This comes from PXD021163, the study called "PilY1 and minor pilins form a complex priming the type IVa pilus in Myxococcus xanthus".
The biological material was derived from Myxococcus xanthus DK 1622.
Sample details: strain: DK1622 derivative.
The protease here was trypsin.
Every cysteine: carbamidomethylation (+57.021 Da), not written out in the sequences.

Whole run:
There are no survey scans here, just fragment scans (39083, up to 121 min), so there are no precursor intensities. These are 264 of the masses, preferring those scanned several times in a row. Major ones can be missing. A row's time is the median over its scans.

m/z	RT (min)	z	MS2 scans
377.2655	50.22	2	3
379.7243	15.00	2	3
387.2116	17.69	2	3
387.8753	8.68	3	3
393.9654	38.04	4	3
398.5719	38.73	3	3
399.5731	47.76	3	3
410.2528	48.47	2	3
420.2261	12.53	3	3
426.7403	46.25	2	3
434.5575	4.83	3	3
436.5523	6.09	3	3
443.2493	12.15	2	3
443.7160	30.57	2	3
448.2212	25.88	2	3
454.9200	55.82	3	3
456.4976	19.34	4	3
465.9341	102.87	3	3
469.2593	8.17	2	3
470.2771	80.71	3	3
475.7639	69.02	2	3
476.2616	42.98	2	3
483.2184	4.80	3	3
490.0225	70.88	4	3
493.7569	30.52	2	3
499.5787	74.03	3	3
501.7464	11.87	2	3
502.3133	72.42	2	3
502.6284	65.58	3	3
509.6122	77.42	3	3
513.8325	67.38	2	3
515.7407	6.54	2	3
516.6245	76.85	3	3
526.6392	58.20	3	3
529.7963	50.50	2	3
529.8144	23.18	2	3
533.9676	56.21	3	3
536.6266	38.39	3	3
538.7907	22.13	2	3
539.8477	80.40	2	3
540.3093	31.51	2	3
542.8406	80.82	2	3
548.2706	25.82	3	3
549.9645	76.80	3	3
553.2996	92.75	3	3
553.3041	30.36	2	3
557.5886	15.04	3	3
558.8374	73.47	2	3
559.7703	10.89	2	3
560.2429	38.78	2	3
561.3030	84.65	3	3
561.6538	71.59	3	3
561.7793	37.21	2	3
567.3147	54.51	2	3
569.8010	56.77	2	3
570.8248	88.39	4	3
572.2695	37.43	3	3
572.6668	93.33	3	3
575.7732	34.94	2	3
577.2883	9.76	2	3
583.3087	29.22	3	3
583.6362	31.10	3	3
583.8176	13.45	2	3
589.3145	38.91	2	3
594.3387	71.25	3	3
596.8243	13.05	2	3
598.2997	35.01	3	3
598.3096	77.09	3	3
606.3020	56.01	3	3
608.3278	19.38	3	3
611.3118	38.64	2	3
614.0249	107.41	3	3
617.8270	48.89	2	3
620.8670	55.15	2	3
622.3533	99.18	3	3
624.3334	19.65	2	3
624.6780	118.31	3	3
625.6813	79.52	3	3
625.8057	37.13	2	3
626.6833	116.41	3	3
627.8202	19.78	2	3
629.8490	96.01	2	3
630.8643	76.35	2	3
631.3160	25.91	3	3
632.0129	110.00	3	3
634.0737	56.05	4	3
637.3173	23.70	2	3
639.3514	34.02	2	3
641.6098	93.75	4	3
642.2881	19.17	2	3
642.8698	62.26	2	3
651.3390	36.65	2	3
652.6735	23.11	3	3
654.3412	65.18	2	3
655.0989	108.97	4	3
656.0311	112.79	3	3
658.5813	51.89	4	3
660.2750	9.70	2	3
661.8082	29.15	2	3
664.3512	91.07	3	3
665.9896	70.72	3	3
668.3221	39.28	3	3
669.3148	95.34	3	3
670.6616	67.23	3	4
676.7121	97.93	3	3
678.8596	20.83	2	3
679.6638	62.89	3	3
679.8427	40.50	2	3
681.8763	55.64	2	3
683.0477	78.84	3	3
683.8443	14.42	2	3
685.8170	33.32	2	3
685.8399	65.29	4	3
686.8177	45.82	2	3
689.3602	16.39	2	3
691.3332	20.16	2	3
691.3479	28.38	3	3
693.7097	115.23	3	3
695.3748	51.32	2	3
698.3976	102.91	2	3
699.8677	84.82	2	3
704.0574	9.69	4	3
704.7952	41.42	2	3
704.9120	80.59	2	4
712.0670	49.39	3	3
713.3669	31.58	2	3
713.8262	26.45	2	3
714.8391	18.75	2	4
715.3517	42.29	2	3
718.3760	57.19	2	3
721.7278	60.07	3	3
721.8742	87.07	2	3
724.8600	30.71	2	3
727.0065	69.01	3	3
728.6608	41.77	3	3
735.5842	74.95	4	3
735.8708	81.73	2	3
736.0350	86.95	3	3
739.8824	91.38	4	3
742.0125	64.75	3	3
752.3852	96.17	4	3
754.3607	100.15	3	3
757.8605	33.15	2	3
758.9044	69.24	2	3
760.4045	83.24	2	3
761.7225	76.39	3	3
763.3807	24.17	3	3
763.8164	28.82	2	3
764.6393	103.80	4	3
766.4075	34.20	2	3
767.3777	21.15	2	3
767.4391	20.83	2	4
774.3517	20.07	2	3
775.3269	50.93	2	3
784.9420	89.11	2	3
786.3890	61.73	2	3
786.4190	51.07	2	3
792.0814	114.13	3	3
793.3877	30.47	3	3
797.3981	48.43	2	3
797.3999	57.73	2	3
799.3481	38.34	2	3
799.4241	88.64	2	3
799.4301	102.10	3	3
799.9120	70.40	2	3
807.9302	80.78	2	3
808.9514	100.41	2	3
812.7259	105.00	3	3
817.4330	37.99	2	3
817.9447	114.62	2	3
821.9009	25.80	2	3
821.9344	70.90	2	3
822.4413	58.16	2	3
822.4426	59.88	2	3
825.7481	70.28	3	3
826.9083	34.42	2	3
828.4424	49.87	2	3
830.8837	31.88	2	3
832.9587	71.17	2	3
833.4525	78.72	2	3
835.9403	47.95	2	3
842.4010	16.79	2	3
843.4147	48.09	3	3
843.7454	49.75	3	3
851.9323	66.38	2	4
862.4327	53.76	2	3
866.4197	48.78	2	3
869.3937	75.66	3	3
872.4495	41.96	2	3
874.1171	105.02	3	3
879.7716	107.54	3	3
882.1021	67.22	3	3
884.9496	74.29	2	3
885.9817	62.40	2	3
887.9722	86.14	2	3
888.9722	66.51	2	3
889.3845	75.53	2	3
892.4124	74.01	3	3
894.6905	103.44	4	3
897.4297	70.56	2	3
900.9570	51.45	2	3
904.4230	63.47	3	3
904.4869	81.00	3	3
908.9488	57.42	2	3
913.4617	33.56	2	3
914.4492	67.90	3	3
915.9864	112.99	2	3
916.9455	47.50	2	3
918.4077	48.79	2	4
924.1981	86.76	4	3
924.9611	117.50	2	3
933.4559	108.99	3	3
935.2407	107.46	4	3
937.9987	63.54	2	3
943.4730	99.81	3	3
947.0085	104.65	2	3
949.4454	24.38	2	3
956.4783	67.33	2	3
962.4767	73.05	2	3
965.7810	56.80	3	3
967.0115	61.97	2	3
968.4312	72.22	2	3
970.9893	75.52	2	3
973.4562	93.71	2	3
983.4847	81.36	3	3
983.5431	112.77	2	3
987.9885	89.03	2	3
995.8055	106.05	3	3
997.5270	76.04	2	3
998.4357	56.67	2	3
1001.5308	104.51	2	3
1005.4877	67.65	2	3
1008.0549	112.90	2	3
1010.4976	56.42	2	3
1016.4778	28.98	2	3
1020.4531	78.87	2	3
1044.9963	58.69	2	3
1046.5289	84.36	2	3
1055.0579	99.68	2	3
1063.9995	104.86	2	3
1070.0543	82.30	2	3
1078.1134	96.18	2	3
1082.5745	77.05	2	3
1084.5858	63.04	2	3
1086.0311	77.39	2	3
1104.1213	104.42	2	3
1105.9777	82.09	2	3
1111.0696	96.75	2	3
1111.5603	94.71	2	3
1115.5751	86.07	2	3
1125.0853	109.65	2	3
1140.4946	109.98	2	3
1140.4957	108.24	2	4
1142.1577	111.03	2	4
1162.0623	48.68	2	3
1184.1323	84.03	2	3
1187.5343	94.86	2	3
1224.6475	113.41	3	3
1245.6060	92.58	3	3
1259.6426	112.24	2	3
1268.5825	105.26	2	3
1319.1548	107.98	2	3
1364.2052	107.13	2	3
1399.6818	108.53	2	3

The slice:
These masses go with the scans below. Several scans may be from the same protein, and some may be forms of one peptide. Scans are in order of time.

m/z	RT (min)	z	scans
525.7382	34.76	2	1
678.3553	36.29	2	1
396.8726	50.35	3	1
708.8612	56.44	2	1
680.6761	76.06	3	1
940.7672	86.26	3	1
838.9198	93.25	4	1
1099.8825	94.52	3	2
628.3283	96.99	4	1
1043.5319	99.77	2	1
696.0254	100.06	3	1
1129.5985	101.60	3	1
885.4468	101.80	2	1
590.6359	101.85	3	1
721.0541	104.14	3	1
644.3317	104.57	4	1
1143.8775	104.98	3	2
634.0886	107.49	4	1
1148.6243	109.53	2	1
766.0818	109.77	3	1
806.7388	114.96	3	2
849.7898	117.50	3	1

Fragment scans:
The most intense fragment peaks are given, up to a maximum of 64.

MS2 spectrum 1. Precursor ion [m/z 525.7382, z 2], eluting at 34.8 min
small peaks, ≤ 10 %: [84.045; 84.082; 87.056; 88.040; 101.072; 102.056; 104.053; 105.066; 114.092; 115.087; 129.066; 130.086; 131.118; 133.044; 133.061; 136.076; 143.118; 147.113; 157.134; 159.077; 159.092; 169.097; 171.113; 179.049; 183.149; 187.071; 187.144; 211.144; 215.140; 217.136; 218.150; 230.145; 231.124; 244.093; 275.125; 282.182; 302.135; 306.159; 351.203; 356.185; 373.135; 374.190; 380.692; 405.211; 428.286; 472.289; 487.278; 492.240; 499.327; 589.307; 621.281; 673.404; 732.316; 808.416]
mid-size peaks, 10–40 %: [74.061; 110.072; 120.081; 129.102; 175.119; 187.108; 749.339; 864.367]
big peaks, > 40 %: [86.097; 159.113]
Ions assigned: 175.119 -> y1+, 306.159 -> y2+, 492.240 -> y3+, 621.281 -> y4+, 749.339 -> y5+, 864.367 -> y6+, 187.108 -> b2+, 302.135 -> b3+, 732.316 -> y5-NH3+, 169.097 -> b2-H2O+, 159.113 -> a2+, 373.135 -> internal DQE, 84.045 -> imm. E-H2O, 88.040 -> imm. D, 101.072 -> imm. Q, 102.056 -> imm. E, 104.053 -> imm. M, 159.092 -> imm. W
Proposed peptides: {"SVDQEWMR": "almost certain"}
Source protein: Uncharacterized protein (MXAN_4023, Q1D571)

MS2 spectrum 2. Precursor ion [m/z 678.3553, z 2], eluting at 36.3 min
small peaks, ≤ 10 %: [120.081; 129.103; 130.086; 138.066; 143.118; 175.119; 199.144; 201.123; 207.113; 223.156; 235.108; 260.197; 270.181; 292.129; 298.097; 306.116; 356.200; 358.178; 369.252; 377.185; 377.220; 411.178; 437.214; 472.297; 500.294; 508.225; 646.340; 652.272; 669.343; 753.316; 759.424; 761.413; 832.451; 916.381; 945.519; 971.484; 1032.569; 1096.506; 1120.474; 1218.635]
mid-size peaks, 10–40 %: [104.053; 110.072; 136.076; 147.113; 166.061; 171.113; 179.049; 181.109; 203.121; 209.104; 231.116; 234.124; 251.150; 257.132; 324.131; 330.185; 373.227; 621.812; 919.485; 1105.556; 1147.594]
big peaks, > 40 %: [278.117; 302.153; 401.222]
Ions assigned: 175.119 -> y1+, 761.413 -> y7+, 832.451 -> y8+, 919.485 -> y9+, 1032.569 -> y10+, 1147.594 -> y11+, 1218.635 -> y12+, 209.104 -> b2+, 324.131 -> b3+, 437.214 -> b4+, 306.116 -> b3-H2O+, 181.109 -> a2+, 669.343 -> precursor-H2O++, 110.072 -> imm. H
Proposed peptides: {"HADISAVVADTTR": "highly likely"}
Source protein: Cytochrome P450 family protein (MXAN_4919, Q1D2P8)

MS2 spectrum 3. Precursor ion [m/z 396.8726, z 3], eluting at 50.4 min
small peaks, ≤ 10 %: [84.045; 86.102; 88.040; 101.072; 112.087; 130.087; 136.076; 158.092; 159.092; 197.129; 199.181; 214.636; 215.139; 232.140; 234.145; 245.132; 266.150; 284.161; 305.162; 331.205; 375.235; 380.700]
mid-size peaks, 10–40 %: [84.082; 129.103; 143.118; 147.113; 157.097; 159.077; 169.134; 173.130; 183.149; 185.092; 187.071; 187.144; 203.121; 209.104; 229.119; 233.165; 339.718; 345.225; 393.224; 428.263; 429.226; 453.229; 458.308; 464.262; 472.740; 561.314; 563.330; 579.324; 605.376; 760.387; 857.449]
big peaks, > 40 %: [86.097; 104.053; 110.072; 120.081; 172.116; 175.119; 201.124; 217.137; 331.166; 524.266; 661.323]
Ions assigned: 175.119 -> y1+, 453.229 -> y3+, 524.266 -> y4+, 661.323 -> y5+, 331.166 -> y5++, 760.387 -> y6+, 380.700 -> y6++, 857.449 -> y7+, 429.226 -> y7++, 472.740 -> y8++, 245.132 -> b2+, 158.092 -> y1-NH3+, 305.162 -> y2-NH3+, 217.137 -> a2+, 157.097 -> internal SP-CO, 169.134 -> internal PV-CO, 173.130 -> internal IS-CO, 185.092 -> internal SP, 197.129 -> internal PV, 201.124 -> internal IS, 209.104 -> internal HA, 266.150 -> internal SPV-H2O, 284.161 -> internal SPV, 86.097 -> imm. L/I, 104.053 -> imm. M, 110.072 -> imm. H, 112.087 -> imm. R-NH3, 120.081 -> imm. F
Proposed peptides: {"MISPVHAMFR": "almost certain"}
Source protein: Cytochrome P450 family protein (MXAN_4919, Q1D2P8)

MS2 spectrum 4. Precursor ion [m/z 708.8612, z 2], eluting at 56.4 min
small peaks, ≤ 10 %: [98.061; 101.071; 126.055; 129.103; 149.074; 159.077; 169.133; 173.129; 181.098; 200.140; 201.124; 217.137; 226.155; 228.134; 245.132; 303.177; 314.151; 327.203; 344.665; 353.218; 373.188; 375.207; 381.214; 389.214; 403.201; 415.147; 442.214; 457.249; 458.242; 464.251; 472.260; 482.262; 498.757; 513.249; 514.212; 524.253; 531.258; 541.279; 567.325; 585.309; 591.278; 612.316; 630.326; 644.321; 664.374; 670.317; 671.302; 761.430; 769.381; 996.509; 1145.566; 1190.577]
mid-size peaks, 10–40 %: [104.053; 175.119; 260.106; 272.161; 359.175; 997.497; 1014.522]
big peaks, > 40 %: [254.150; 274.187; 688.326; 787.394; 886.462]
Ions assigned: 175.119 -> y1+, 274.187 -> y2+, 389.214 -> y3+, 591.278 -> y5+, 688.326 -> y6+, 344.665 -> y6++, 787.394 -> y7+, 886.462 -> y8+, 1014.522 -> y9+, 1145.566 -> y10+, 159.077 -> b2+, 272.161 -> b3+, 403.201 -> b4+, 531.258 -> b5+, 630.326 -> b6+, 670.317 -> y6-H2O+, 671.302 -> y6-NH3+, 769.381 -> y7-H2O+, 996.509 -> y9-H2O+, 997.497 -> y9-NH3+, 498.757 -> y9-H2O++, 254.150 -> b3-H2O+, 513.249 -> b5-H2O+, 612.316 -> b6-H2O+, 375.207 -> a4+, 173.129 -> internal SL-CO, 200.140 -> internal QV-CO, 201.124 -> internal SL, 217.137 -> internal LM-CO, 228.134 -> internal QV, 245.132 -> internal LM, 260.106 -> internal MQ, 327.203 -> internal QVV, 359.175 -> internal MQV, 373.188 -> internal LMQ, 415.147 -> internal PSDD, 458.242 -> internal MQVV, 472.260 -> internal LMQV, 514.212 -> internal PSDDV, 101.071 -> imm. Q, 104.053 -> imm. M
Proposed peptides: {"ASLMQVVPSDDVR": "almost certain"}
Source protein: Outer membrane beta-barrel domain-containing protein (MXAN_2539, Q1D9B5)

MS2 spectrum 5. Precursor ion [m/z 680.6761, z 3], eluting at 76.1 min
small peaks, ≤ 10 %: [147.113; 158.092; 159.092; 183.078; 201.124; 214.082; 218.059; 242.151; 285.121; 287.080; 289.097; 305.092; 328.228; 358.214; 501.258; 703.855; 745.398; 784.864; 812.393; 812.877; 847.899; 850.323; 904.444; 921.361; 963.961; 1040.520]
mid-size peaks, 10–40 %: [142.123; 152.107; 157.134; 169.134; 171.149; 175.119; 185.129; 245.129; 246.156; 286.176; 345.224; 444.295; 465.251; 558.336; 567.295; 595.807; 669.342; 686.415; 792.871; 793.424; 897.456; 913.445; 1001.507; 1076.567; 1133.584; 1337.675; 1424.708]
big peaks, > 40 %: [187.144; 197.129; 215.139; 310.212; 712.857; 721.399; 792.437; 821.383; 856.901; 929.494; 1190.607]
Ions assigned: 175.119 -> y1+, 345.224 -> y3+, 444.295 -> y4+, 558.336 -> y5+, 721.399 -> y6+, 792.437 -> y7+, 929.494 -> y8+, 465.251 -> y8++, 1076.567 -> y9+, 1133.584 -> y10+, 567.295 -> y10++, 1190.607 -> y11+, 595.807 -> y11++, 1337.675 -> y12+, 669.342 -> y12++, 1424.708 -> y13+, 712.857 -> y13++, 792.871 -> y14++, 821.383 -> y15++, 856.901 -> y16++, 913.445 -> y17++, 963.961 -> y18++, 215.139 -> b2+, 158.092 -> y1-NH3+, 703.855 -> y13-H2O++, 812.877 -> y15-NH3++, 847.899 -> y16-H2O++, 904.444 -> y17-H2O++, 197.129 -> b2-H2O+, 310.212 -> b3-H2O+, 187.144 -> a2+, 157.134 -> internal LA-CO, 185.129 -> internal LA, 218.059 -> internal GC, 242.151 -> internal LAG, 286.176 -> internal TLA, 287.080 -> internal GCS-H2O, 289.097 -> internal AGC, 305.092 -> internal GCS
Proposed peptides: {"LTLAGCSFGGFHAYNVGLR": "almost certain"}
Source protein: Esterase (MXAN_7021, Q1CWT9)

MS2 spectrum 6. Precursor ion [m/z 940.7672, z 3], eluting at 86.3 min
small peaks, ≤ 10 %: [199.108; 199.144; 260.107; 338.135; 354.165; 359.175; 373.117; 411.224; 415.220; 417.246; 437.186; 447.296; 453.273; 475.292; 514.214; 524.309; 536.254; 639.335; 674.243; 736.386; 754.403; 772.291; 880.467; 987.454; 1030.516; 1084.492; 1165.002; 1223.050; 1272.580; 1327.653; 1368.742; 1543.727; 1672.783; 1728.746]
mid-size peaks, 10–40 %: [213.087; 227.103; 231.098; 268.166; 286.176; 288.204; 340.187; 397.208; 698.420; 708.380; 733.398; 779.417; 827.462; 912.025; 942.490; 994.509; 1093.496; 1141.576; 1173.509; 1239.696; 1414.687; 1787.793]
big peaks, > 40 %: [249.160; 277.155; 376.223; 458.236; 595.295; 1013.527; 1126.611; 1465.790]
Ions assigned: 458.236 -> y4+, 595.295 -> y5+, 708.380 -> y6+, 779.417 -> y7+, 880.467 -> y8+, 994.509 -> y9+, 1141.576 -> y10+, 1327.653 -> y11+, 1414.687 -> y12+, 1543.727 -> y13+, 1672.783 -> y14+, 1787.793 -> y15+, 987.454 -> y17++, 1093.496 -> y19++, 1173.509 -> y20++, 1223.050 -> y21++, 1272.580 -> y22++, 277.155 -> b2+, 376.223 -> b3+, 475.292 -> b4+, 1084.492 -> y19-H2O++, 1165.002 -> y20-NH3++, 249.160 -> a2+, 447.296 -> a4+, 199.144 -> internal VV, 213.087 -> internal PD, 260.107 -> internal VC, 359.175 -> internal VVC, 373.117 -> internal CPD, 514.214 -> internal PDSVD
Proposed peptides: {"YIVVCPDSVDEESWFNTAIHPADR": "almost certain"}
Source protein: Esterase (MXAN_7021, Q1CWT9)
Another precursor seems to contribute: AITEPELLADEPALELR, charge 2, m/z 940.50; its peaks: 286.176 -> b3+, 288.204 -> y2+, 415.220 -> b4+, 417.246 -> y3+, 698.420 -> y6+, 754.403 -> b7+, 827.462 -> y7+, 942.490 -> y8+, 1013.527 -> y9+, 1126.611 -> y10+, 1239.696 -> y11+, 1368.742 -> y12+, 1465.790 -> y13+

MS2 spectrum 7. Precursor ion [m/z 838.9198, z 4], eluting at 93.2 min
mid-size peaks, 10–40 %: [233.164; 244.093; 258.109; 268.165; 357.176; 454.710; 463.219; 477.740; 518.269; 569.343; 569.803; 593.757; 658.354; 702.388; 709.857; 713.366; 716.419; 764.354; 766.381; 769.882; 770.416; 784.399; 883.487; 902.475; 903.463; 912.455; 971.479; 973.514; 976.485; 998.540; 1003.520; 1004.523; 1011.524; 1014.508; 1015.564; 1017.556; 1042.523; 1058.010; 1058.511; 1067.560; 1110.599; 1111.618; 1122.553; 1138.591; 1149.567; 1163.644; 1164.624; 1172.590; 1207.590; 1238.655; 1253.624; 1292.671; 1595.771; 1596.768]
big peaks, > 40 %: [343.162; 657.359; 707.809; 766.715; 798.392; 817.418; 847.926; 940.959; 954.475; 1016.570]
Ions assigned: 518.269 -> y5+, 702.388 -> y7+, 817.418 -> y8+, 954.475 -> y9+, 477.740 -> y9++, 1067.560 -> y10+, 1138.591 -> y11+, 569.803 -> y11++, 1253.624 -> y12+, 769.882 -> y15++, 1595.771 -> y16+, 798.392 -> y16++, 847.926 -> y17++, 912.455 -> y18++, 940.959 -> y19++, 976.485 -> y20++, 1058.010 -> y21++, 1042.523 -> y30+++, 343.162 -> b3+, 1011.524 -> b9+, 1110.599 -> b10+, 1238.655 -> b11+, 244.093 -> internal QD, 258.109 -> internal AGE, 357.176 -> internal QDL, 463.219 -> internal DLYA, 1058.511 -> y21++ M+1, 1596.768 -> y16+ M+1
Proposed peptides: {"VQDLYAIHAVQYAGEVGGEVDALHDALNTAGR": "almost certain"}
Source protein: Uncharacterized protein (MXAN_4023, Q1D571)

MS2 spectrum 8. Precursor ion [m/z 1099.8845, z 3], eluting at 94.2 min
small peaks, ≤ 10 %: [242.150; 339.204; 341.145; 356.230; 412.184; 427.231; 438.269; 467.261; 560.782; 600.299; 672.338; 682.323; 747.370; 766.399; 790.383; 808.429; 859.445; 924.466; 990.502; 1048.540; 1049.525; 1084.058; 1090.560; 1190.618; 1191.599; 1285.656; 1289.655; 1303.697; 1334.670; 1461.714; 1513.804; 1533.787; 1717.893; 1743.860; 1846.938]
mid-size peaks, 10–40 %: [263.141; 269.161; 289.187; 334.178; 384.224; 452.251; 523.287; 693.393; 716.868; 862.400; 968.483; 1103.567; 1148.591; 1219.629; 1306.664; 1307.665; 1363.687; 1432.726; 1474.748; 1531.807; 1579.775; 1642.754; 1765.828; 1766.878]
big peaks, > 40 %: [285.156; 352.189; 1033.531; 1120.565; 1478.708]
Ions assigned: none made
Proposed peptides: no peptide assigned
Part of the spectrum fits: VGQVTDFDKLSLEVWTDGSVSPQDAVAYAAK, charge 3, m/z 1099.55; its peaks: 285.156 -> b3+, 289.187 -> y3+, 384.224 -> b4+, 452.251 -> y4+, 523.287 -> y5+, 600.299 -> b6+, 693.393 -> y7+, 747.370 -> b7+, 862.400 -> b8+, 1033.531 -> y10+, 1103.567 -> b10+, 1120.565 -> y11+, 1219.629 -> y12+, 1303.697 -> b12+, 1306.664 -> y13+, 1363.687 -> y14+, 1432.726 -> b13+, 1478.708 -> y15+, 1531.807 -> b14+, 1765.828 -> y17+

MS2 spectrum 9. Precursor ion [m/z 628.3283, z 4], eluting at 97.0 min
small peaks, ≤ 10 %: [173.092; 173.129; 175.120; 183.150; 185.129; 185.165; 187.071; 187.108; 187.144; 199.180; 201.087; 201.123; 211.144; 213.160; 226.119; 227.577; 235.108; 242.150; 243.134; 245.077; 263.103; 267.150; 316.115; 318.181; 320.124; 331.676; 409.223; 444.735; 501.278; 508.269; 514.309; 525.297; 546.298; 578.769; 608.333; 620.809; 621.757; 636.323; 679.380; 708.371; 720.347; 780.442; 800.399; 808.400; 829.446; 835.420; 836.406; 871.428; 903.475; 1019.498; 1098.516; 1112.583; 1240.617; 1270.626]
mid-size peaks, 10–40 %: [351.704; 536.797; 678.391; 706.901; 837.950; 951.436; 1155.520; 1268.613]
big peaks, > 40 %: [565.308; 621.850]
Ions assigned: 175.120 -> y1+, 546.298 -> y5+, 351.704 -> y6++, 409.223 -> y7++, 444.735 -> y8++, 501.278 -> y9++, 536.797 -> y10++, 565.308 -> y11++, 621.850 -> y12++, 678.391 -> y13++, 706.901 -> y14++, 780.442 -> y15++, 837.950 -> y16++, 508.269 -> b4+, 636.323 -> b5+, 836.406 -> b7+, 951.436 -> b8+, 1155.520 -> b10+, 1268.613 -> b11+, 800.399 -> y7-NH3+, 871.428 -> y8-NH3+, 1112.583 -> y11-NH3+, 829.446 -> y16-NH3++, 608.333 -> a5+, 1240.617 -> a11+, 173.092 -> internal AE-CO, 185.129 -> internal AI, 187.071 -> internal AD, 201.087 -> internal AE, 235.108 -> internal DF-CO, 242.150 -> internal IGA, 245.077 -> internal ED, 263.103 -> internal DF, 316.115 -> internal AED, 318.181 -> internal FGL, 320.124 -> internal DFG
Proposed peptides: {"GRFFQAEDFGLIGAIADRVQSGR": "almost certain"}
Source protein: Esterase (MXAN_7021, Q1CWT9)

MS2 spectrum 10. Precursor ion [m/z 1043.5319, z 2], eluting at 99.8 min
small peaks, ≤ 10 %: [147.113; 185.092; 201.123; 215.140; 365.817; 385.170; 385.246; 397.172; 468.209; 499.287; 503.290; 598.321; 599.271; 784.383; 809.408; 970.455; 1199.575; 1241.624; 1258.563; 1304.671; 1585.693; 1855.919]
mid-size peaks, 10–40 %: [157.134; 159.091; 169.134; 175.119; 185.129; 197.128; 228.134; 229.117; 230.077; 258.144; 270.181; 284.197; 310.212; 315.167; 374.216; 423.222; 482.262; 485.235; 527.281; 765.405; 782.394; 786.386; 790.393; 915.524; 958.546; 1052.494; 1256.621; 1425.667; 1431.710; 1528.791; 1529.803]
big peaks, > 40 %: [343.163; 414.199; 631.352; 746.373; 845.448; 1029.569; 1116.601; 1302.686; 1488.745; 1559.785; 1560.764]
Ions assigned: 175.119 -> y1+, 503.290 -> y4+, 631.352 -> y5+, 746.373 -> y6+, 845.448 -> y7+, 1029.569 -> y9+, 1116.601 -> y10+, 1302.686 -> y11+, 1488.745 -> y13+, 1559.785 -> y14+, 185.129 -> b2+, 414.199 -> b4+, 527.281 -> b5+, 598.321 -> b6+, 784.383 -> b8+, 970.455 -> b9+, 1241.624 -> b12+, 397.172 -> b4-NH3+, 157.134 -> a2+, 499.287 -> a5+, 201.123 -> internal DL-CO, 228.134 -> internal IN, 229.117 -> internal DL, 230.077 -> internal ND, 284.197 -> internal ALV, 343.163 -> internal IND, 159.091 -> imm. W
Proposed peptides: {"AINDLAGEWSALVDQSQLR": "almost certain"}
Source protein: STAS/SEC14 domain-containing protein (MXAN_6351, Q1CYP8)
Another precursor seems to contribute: NPAGVFHYADEGWVCPEFFDTLSDAQR, charge 3, m/z 1043.47; its peaks: 374.216 -> y3+, 1199.575 -> y10+, 1425.667 -> y12+, 1585.693 -> y13+

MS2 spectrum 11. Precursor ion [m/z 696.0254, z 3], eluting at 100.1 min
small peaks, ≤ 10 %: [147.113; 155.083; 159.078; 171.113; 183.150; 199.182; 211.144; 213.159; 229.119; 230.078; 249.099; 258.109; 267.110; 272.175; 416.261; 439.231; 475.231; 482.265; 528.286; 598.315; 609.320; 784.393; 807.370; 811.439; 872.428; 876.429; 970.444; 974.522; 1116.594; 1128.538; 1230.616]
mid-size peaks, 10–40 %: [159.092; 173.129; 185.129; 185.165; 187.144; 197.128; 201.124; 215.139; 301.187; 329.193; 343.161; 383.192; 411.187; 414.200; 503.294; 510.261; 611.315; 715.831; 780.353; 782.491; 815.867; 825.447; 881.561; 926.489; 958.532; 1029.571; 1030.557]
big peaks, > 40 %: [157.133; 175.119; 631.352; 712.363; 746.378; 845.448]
The same neutral mass as scan 10, in a different charge state and at about the same time. Recurring here: that scan's b8+, y1+, y4+, y5+, y6+, y7+, y9+ and y10+.
Ions assigned: 175.119 -> y1+, 416.261 -> y3+, 503.294 -> y4+, 631.352 -> y5+, 746.378 -> y6+, 845.448 -> y7+, 958.532 -> y8+, 1029.571 -> y9+, 1116.594 -> y10+, 185.129 -> b2+, 414.200 -> b4+, 598.315 -> b6+, 784.393 -> b8+, 1128.538 -> b11+, 510.261 -> b5-NH3+, 157.133 -> a2+, 159.078 -> internal SA, 185.165 -> internal LV-CO, 201.124 -> internal DL-CO, 213.159 -> internal LV, 229.119 -> internal DL, 230.078 -> internal ND, 258.109 -> internal AGE, 343.161 -> internal IND, 159.092 -> imm. W
Proposed peptides: {"AINDLAGEWSALVDQSQLR": "almost certain"}
Source protein: STAS/SEC14 domain-containing protein (MXAN_6351, Q1CYP8)

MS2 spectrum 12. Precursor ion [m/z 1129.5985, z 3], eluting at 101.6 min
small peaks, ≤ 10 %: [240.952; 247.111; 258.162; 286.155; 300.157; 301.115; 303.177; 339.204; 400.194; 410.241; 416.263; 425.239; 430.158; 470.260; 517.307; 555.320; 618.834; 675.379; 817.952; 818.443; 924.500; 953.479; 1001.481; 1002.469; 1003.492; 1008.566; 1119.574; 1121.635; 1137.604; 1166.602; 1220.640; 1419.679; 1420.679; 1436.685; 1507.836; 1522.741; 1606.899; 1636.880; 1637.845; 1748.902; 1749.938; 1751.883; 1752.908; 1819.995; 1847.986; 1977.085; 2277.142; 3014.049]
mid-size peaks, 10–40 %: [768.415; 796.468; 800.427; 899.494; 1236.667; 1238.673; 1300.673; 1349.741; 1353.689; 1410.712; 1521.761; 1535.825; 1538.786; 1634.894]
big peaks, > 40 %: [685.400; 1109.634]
Ions assigned: none made
Proposed peptides: no peptide assigned
Part of the spectrum fits: VAEVALGRPDIDIWVNVQGDEPLVDPATLQR, charge 3, m/z 1129.26; its peaks: 300.157 -> b3+, 303.177 -> y2+, 416.263 -> y3+, 470.260 -> b5+, 517.307 -> y4+, 685.400 -> y6+, 796.468 -> b8+, 800.427 -> y7+, 899.494 -> y8+, 1109.634 -> y10+, 1121.635 -> b11+, 1238.673 -> y11+, 1349.741 -> b13+, 1535.825 -> b14+, 1538.786 -> y14+, 1634.894 -> b15+, 1637.845 -> y15+, 1751.883 -> y16+, 2277.142 -> b21+

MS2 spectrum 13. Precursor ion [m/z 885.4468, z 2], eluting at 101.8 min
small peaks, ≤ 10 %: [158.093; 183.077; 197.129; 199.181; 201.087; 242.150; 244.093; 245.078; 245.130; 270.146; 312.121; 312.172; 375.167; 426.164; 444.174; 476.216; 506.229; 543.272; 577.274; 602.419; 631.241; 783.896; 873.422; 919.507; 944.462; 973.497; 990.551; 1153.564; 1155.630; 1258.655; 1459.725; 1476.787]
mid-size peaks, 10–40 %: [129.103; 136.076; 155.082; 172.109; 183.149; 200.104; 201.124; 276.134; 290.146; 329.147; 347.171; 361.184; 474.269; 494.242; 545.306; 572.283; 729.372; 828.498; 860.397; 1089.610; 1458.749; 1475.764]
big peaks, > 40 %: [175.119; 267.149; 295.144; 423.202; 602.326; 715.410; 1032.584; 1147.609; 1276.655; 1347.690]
Ions assigned: 175.119 -> y1+, 290.146 -> y2+, 361.184 -> y3+, 474.269 -> y4+, 545.306 -> y5+, 602.326 -> y6+, 715.410 -> y7+, 828.498 -> y8+, 1032.584 -> y10+, 1147.609 -> y11+, 1276.655 -> y12+, 1347.690 -> y13+, 1475.764 -> y14+, 295.144 -> b2+, 423.202 -> b3+, 494.242 -> b4+, 158.093 -> y1-NH3+, 1258.655 -> y12-H2O+, 729.372 -> y14-H2O++, 267.149 -> a2+, 172.109 -> internal QA-CO, 183.077 -> internal AE-H2O, 200.104 -> internal QA, 201.087 -> internal AE, 242.150 -> internal IGA, 245.078 -> internal ED, 276.134 -> internal FQ, 329.147 -> internal QAE, 347.171 -> internal FQA, 444.174 -> internal QAED, 476.216 -> internal FQAE
Proposed peptides: {"FFQAEDFGLIGAIADR": "almost certain"}
Source protein: Esterase (MXAN_7021, Q1CWT9)

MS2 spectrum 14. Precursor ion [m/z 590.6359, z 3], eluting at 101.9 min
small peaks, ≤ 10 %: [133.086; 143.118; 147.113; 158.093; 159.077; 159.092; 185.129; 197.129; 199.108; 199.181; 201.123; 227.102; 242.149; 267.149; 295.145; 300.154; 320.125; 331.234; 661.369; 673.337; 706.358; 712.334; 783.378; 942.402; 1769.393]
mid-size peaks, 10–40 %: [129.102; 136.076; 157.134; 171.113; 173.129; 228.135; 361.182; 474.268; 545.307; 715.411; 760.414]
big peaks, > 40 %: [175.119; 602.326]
The same neutral mass as scan 13, at another charge and at about the same time. The peaks in common include scan 13's b2+, y1+, y3+, y4+, y5+, y6+ and y7+.
Ions assigned: 175.119 -> y1+, 361.182 -> y3+, 474.268 -> y4+, 545.307 -> y5+, 602.326 -> y6+, 715.411 -> y7+, 295.145 -> b2+, 942.402 -> b8+, 158.093 -> y1-NH3+, 267.149 -> a2+, 143.118 -> internal GL-CO, 157.134 -> internal AI-CO, 171.113 -> internal GL, 185.129 -> internal AI, 242.149 -> internal IGA, 300.154 -> internal IAD, 320.125 -> internal DFG
Proposed peptides: {"FFQAEDFGLIGAIADR": "almost certain"}
Source protein: Esterase (MXAN_7021, Q1CWT9)

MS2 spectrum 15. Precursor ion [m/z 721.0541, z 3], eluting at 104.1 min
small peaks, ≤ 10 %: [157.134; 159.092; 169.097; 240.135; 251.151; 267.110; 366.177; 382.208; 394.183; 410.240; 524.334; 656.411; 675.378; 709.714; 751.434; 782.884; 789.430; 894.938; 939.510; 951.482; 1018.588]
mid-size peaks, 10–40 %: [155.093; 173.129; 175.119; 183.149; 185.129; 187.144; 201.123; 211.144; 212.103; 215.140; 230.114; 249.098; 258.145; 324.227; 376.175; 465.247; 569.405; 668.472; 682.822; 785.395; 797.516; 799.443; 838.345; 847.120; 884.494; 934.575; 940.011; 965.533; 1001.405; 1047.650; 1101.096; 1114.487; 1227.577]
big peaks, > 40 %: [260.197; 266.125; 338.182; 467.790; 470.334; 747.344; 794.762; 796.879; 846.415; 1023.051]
Ions assigned: 260.197 -> y2+, 187.144 -> y3++, 470.334 -> y4+, 569.405 -> y5+, 668.472 -> y6+, 797.516 -> y7+, 934.575 -> y8+, 467.790 -> y8++, 1047.650 -> y9+, 524.334 -> y9++, 884.494 -> y14++, 266.125 -> b2+, 394.183 -> b3+, 838.345 -> b6+, 1001.405 -> b7+, 1114.487 -> b8+, 1227.577 -> b9+, 682.822 -> b10++, 747.344 -> b11++, 796.879 -> b12++, 846.415 -> b13++, 894.938 -> b14++, 951.482 -> b15++, 939.510 -> y15-H2O++, 940.011 -> y15-NH3++, 249.098 -> b2-NH3+, 376.175 -> b3-H2O+, 183.149 -> internal PL-CO, 211.144 -> internal PL, 251.151 -> internal LH, 267.110 -> internal HE, 324.227 -> internal PLL, 366.177 -> internal HEV, 465.247 -> internal HEVV, 159.092 -> imm. W
Proposed peptides: {"HQQWEEYLLHEVVPLLK": "almost certain"}
Source protein: Esterase (MXAN_7021, Q1CWT9)

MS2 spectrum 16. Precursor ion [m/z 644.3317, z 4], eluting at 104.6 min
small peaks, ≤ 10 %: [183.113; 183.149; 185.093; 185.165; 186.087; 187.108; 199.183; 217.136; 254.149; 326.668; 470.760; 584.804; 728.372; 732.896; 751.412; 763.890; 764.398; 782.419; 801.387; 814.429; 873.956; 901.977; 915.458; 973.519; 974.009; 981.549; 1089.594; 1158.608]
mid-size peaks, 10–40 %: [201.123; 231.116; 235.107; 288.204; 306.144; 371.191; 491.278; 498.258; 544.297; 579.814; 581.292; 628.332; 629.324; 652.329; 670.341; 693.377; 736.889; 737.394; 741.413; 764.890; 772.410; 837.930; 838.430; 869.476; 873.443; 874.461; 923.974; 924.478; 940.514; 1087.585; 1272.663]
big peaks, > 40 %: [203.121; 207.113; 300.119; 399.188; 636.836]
Ions assigned: 491.278 -> y4+, 628.332 -> y5+, 741.413 -> y6+, 869.476 -> y7+, 940.514 -> y8+, 470.760 -> y8++, 1087.585 -> y9+, 544.297 -> y9++, 1158.608 -> y10+, 579.814 -> y10++, 1272.663 -> y11+, 636.836 -> y11++, 693.377 -> y12++, 736.889 -> y13++, 772.410 -> y14++, 837.930 -> y15++, 873.443 -> y16++, 923.974 -> y17++, 973.519 -> y18++, 231.116 -> b2+, 728.372 -> b7+, 763.890 -> y14-NH3++, 915.458 -> y17-NH3++, 203.121 -> a2+, 183.113 -> internal VT-H2O, 185.093 -> internal PS, 186.087 -> internal NA, 201.123 -> internal VT, 300.119 -> internal PSD, 399.188 -> internal PSDV, 498.258 -> internal PSDVV, 737.394 -> y13++ M+1, 764.398 -> y14-NH3++ M+1, 838.430 -> y15++ M+1, 924.478 -> y17++ M+1
Proposed peptides: {"VMPSDVVTAMASLNAFAQLHGMKR": "almost certain"}
Source protein: STAS/SEC14 domain-containing protein (MXAN_6351, Q1CYP8)

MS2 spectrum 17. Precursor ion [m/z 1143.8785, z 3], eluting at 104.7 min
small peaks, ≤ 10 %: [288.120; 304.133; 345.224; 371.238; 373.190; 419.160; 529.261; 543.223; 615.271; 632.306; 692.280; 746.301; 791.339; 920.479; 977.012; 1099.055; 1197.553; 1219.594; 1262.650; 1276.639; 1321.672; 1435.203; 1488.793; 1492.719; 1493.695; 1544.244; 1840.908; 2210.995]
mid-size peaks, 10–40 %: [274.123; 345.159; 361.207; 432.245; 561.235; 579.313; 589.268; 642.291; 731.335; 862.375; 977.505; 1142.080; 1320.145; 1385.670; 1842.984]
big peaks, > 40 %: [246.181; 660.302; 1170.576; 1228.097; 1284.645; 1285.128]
Ions assigned: none made
Proposed peptides: unassigned

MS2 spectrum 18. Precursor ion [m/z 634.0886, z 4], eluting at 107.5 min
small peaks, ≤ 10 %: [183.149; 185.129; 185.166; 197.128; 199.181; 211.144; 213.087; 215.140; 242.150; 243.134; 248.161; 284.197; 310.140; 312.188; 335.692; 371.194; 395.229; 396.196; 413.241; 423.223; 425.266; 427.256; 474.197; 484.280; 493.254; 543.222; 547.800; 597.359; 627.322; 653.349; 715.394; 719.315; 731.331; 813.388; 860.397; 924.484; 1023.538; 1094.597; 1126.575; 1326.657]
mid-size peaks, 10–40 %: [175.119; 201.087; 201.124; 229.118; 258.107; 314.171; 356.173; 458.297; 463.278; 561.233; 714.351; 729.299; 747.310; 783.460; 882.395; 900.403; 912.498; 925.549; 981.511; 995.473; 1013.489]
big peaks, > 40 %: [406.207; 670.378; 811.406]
Ions assigned: 175.119 -> y1+, 425.266 -> y3+, 627.322 -> y5+, 714.351 -> y6+, 811.406 -> y7+, 406.207 -> y7++, 924.484 -> y8+, 981.511 -> y9+, 1094.597 -> y10+, 547.800 -> y10++, 356.173 -> b3+, 900.403 -> b8+, 1013.489 -> b9+, 1126.575 -> b10+, 1326.657 -> b12+, 882.395 -> b8-H2O+, 995.473 -> b9-H2O+, 284.197 -> internal ILG, 314.171 -> internal IAE, 413.241 -> internal EILG, 427.256 -> internal IIAE
Proposed peptides: {"FAHPLSCSIIAEILGIPSSDIHR": "almost certain"}
Source protein: Cytochrome P450 family protein (MXAN_4919, Q1D2P8)

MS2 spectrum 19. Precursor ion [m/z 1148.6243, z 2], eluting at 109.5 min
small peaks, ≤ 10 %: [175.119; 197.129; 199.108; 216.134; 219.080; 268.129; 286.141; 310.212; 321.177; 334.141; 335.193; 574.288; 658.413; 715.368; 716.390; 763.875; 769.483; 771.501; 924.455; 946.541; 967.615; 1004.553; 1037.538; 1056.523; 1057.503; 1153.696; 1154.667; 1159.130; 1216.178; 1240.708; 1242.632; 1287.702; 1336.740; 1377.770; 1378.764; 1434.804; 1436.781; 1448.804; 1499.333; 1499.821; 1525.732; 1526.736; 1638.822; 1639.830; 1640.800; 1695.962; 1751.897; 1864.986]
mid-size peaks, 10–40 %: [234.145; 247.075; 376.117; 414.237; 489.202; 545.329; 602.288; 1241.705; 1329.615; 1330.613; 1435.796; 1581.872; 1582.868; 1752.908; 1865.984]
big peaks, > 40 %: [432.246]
Ions assigned: 234.145 -> y2+, 335.193 -> y3+, 432.246 -> y4+, 545.329 -> y5+, 658.413 -> y6+, 771.501 -> y7+, 967.615 -> y9+, 1153.696 -> y11+, 1240.708 -> y12+, 1377.770 -> y13+, 1434.804 -> y14+, 1581.872 -> y15+, 247.075 -> b2+, 376.117 -> b3+, 489.202 -> b4+, 602.288 -> b5+, 715.368 -> b6+, 1056.523 -> b9+, 1329.615 -> b12+, 1525.732 -> b14+, 1638.822 -> b15+, 1751.897 -> b16+, 1864.986 -> b17+, 216.134 -> y2-H2O+, 414.237 -> y4-H2O+, 219.080 -> a2+, 574.288 -> a5+, 197.129 -> internal PV, 199.108 -> internal PT, 268.129 -> internal PTS-H2O, 286.141 -> internal PTS, 310.212 -> internal PVL, 1241.705 -> y12+ M+1, 1378.764 -> y13+ M+1, 1526.736 -> b14+ M+1, 1582.868 -> y15+ M+1, 1639.830 -> b15+ M+1
Proposed peptides: {"DMELLIFGHSGEPVLLLPTSK": "highly likely"}
Source protein: Esterase (MXAN_7021, Q1CWT9)

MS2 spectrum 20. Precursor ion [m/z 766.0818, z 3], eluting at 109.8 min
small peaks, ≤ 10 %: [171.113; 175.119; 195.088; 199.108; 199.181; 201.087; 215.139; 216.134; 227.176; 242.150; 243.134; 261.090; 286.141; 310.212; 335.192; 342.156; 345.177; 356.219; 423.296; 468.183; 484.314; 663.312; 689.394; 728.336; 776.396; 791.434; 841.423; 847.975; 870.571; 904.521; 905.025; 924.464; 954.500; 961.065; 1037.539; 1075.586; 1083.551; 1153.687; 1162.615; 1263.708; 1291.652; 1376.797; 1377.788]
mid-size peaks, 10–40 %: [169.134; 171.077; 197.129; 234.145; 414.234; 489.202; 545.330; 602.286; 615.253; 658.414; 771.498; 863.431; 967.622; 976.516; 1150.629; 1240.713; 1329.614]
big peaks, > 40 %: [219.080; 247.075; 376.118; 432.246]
The same neutral mass as scan 19, in a different charge state and at about the same time. The peaks in common include that scan's y3+, y4+, y5+, y6+, y7+, y9+, y11+ and y12+.
Ions assigned: 234.145 -> y2+, 335.192 -> y3+, 432.246 -> y4+, 545.330 -> y5+, 658.414 -> y6+, 771.498 -> y7+, 870.571 -> y8+, 967.622 -> y9+, 484.314 -> y9++, 1153.687 -> y11+, 1240.713 -> y12+, 689.394 -> y13++, 791.434 -> y15++, 847.975 -> y16++, 904.521 -> y17++, 961.065 -> y18++, 247.075 -> b2+, 376.118 -> b3+, 489.202 -> b4+, 602.286 -> b5+, 1329.614 -> b12+, 216.134 -> y2-H2O+, 414.234 -> y4-H2O+, 219.080 -> a2+, 169.134 -> internal PV-CO, 195.088 -> internal GH, 197.129 -> internal PV, 199.108 -> internal PT, 199.181 -> internal LL-CO, 215.139 -> internal EL-CO, 227.176 -> internal LL, 243.134 -> internal EL, 261.090 -> internal ME, 286.141 -> internal PTS, 310.212 -> internal PVL, 342.156 -> internal FGH, 356.219 -> internal ELL, 423.296 -> internal PVLL, 905.025 -> y17++ M+1
Proposed peptides: {"DMELLIFGHSGEPVLLLPTSK": "almost certain"}
Source protein: Esterase (MXAN_7021, Q1CWT9)
Another precursor seems to contribute: GLAESVLSLMDLER, charge 2, m/z 766.90; its peaks: 171.113 -> b2+, 175.119 -> y1+, 242.150 -> b3+, 663.312 -> y5+, 776.396 -> y6+, 863.431 -> y7+, 976.516 -> y8+, 1075.586 -> y9+, 1162.615 -> y10+, 1291.652 -> y11+

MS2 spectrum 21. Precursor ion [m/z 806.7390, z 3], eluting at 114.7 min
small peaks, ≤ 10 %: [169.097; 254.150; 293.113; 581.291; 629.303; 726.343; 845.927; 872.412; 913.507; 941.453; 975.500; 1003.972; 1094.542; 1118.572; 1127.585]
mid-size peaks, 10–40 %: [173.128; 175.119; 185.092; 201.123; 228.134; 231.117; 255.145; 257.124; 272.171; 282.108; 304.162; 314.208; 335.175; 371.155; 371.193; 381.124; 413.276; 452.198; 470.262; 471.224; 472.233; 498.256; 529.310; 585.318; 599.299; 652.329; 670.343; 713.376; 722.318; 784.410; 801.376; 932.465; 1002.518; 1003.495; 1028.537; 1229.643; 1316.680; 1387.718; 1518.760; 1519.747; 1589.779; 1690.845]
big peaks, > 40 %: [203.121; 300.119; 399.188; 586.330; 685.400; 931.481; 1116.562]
Compared with scan 16, the neutral mass is about 156.10 Da lighter. The peaks in common include that scan's b2+. Shifted by that mass: that scan's y4+ to 335.175 (y3+ here), y5+ to 472.233 (y4+ here), y6+ to 585.318 (y5+ here), y7+ to 713.376 (y6+ here), y8+ to 784.410 (y7+ here).
Ions assigned: 335.175 -> y3+, 472.233 -> y4+, 585.318 -> y5+, 713.376 -> y6+, 784.410 -> y7+, 931.481 -> y8+, 1002.518 -> y9+, 1116.562 -> y10+, 1229.643 -> y11+, 1316.680 -> y12+, 1387.718 -> y13+, 1518.760 -> y14+, 1589.779 -> y15+, 1690.845 -> y16+, 845.927 -> y16++, 1094.542 -> y21++, 231.117 -> b2+, 629.303 -> b6+, 203.121 -> a2+, 282.108 -> internal PSD-H2O, 300.119 -> internal PSD, 399.188 -> internal PSDV, 498.256 -> internal PSDVV
Proposed peptides: {"VMPSDVVTAMASLNAFAQLHGMK": "almost certain"}
Source protein: STAS/SEC14 domain-containing protein (MXAN_6351, Q1CYP8)

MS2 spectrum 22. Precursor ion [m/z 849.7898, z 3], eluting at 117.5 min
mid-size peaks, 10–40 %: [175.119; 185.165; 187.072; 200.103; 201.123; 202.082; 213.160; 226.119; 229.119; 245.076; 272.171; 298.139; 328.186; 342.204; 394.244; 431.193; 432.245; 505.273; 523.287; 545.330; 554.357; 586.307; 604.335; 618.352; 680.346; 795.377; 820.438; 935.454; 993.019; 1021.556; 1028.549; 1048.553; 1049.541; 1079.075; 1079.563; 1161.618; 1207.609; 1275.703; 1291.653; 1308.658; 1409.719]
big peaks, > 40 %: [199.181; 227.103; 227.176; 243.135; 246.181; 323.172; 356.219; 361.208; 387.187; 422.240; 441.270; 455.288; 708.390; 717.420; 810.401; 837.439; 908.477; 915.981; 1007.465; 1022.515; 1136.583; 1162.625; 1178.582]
Ions assigned: 246.181 -> y2+, 361.208 -> y3+, 432.245 -> y4+, 545.330 -> y5+, 708.390 -> y6+, 837.439 -> y7+, 908.477 -> y8+, 1021.556 -> y9+, 1136.583 -> y10+, 1207.609 -> y11+, 1308.658 -> y12+, 1409.719 -> y13+, 915.981 -> y17++, 227.176 -> b2+, 356.219 -> b3+, 455.288 -> b4+, 554.357 -> b5+, 717.420 -> b6+, 1291.653 -> y12-NH3+, 199.181 -> a2+, 187.072 -> internal AD, 201.123 -> internal VT, 226.119 -> internal PQ, 229.119 -> internal EV, 243.135 -> internal LE, 323.172 -> internal PPQ, 328.186 -> internal EVV, 342.204 -> internal LEV, 422.240 -> internal PPQV, 441.270 -> internal LEVV, 523.287 -> internal PPQVT
Proposed peptides: {"ILEVVYPPQVTTADLAEYLADVK": "almost certain"}
Source protein: STAS/SEC14 domain-containing protein (MXAN_6351, Q1CYP8)
Another precursor seems to contribute: AQLAAMAPFADVAIGVSDFNAAELR, charge 3, m/z 850.10; its peaks: 175.119 -> y1+, 200.103 -> b2+, 586.307 -> b6+, 820.438 -> y7+, 935.454 -> y8+, 1178.582 -> y11+

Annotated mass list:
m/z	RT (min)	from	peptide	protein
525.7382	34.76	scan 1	SVDQEWMR	Uncharacterized protein (Q1D571)
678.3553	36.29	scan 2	HADISAVVADTTR	Cytochrome P450 family protein (Q1D2P8)
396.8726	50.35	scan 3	MISPVHAMFR	Cytochrome P450 family protein (Q1D2P8)
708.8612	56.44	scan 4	ASLMQVVPSDDVR	Outer membrane beta-barrel domain-containing protein (Q1D9B5)
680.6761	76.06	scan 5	LTLAGCSFGGFHAYNVGLR	Esterase (Q1CWT9)
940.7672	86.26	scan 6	YIVVCPDSVDEESWFNTAIHPADR	Esterase (Q1CWT9)
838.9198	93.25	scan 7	VQDLYAIHAVQYAGEVGGEVDALHDALNTAGR	Uncharacterized protein (Q1D571)
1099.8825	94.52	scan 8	unassigned	-
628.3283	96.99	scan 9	GRFFQAEDFGLIGAIADRVQSGR	Esterase (Q1CWT9)
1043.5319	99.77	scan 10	AINDLAGEWSALVDQSQLR	STAS/SEC14 domain-containing protein (Q1CYP8)
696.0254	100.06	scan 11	AINDLAGEWSALVDQSQLR	STAS/SEC14 domain-containing protein (Q1CYP8)
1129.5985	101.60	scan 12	unassigned	-
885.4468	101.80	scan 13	FFQAEDFGLIGAIADR	Esterase (Q1CWT9)
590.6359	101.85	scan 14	FFQAEDFGLIGAIADR	Esterase (Q1CWT9)
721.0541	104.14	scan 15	HQQWEEYLLHEVVPLLK	Esterase (Q1CWT9)
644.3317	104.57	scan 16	VMPSDVVTAMASLNAFAQLHGMKR	STAS/SEC14 domain-containing protein (Q1CYP8)
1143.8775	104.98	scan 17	unassigned	-
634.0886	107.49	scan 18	FAHPLSCSIIAEILGIPSSDIHR	Cytochrome P450 family protein (Q1D2P8)
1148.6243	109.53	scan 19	DMELLIFGHSGEPVLLLPTSK	Esterase (Q1CWT9)
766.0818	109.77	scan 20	DMELLIFGHSGEPVLLLPTSK	Esterase (Q1CWT9)
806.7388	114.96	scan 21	VMPSDVVTAMASLNAFAQLHGMK	STAS/SEC14 domain-containing protein (Q1CYP8)
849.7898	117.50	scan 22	ILEVVYPPQVTTADLAEYLADVK	STAS/SEC14 domain-containing protein (Q1CYP8)

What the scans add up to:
- Scans 1 and 7: 2 peptides of Uncharacterized protein (MXAN_4023, Q1D571). These scans cover residues 91-98 and 134-165 of its 173 residues.
- Scans 2, 3 and 18: 3 peptides of Cytochrome P450 family protein (MXAN_4919, Q1D2P8). These scans cover residues 52-64, 150-172 and 295-304 of its 421 residues.
- Scans 5, 6, 9, 13, 14, 15, 19 and 20: 6 peptides of Esterase (MXAN_7021, Q1CWT9). These scans cover residues 16-83, 87-103 and 111-129 of its 237 residues.
- Scans 10, 11, 16, 21 and 22: 4 peptides of STAS/SEC14 domain-containing protein (MXAN_6351, Q1CYP8). These scans cover residues 13-35 and 37-79 of its 125 residues.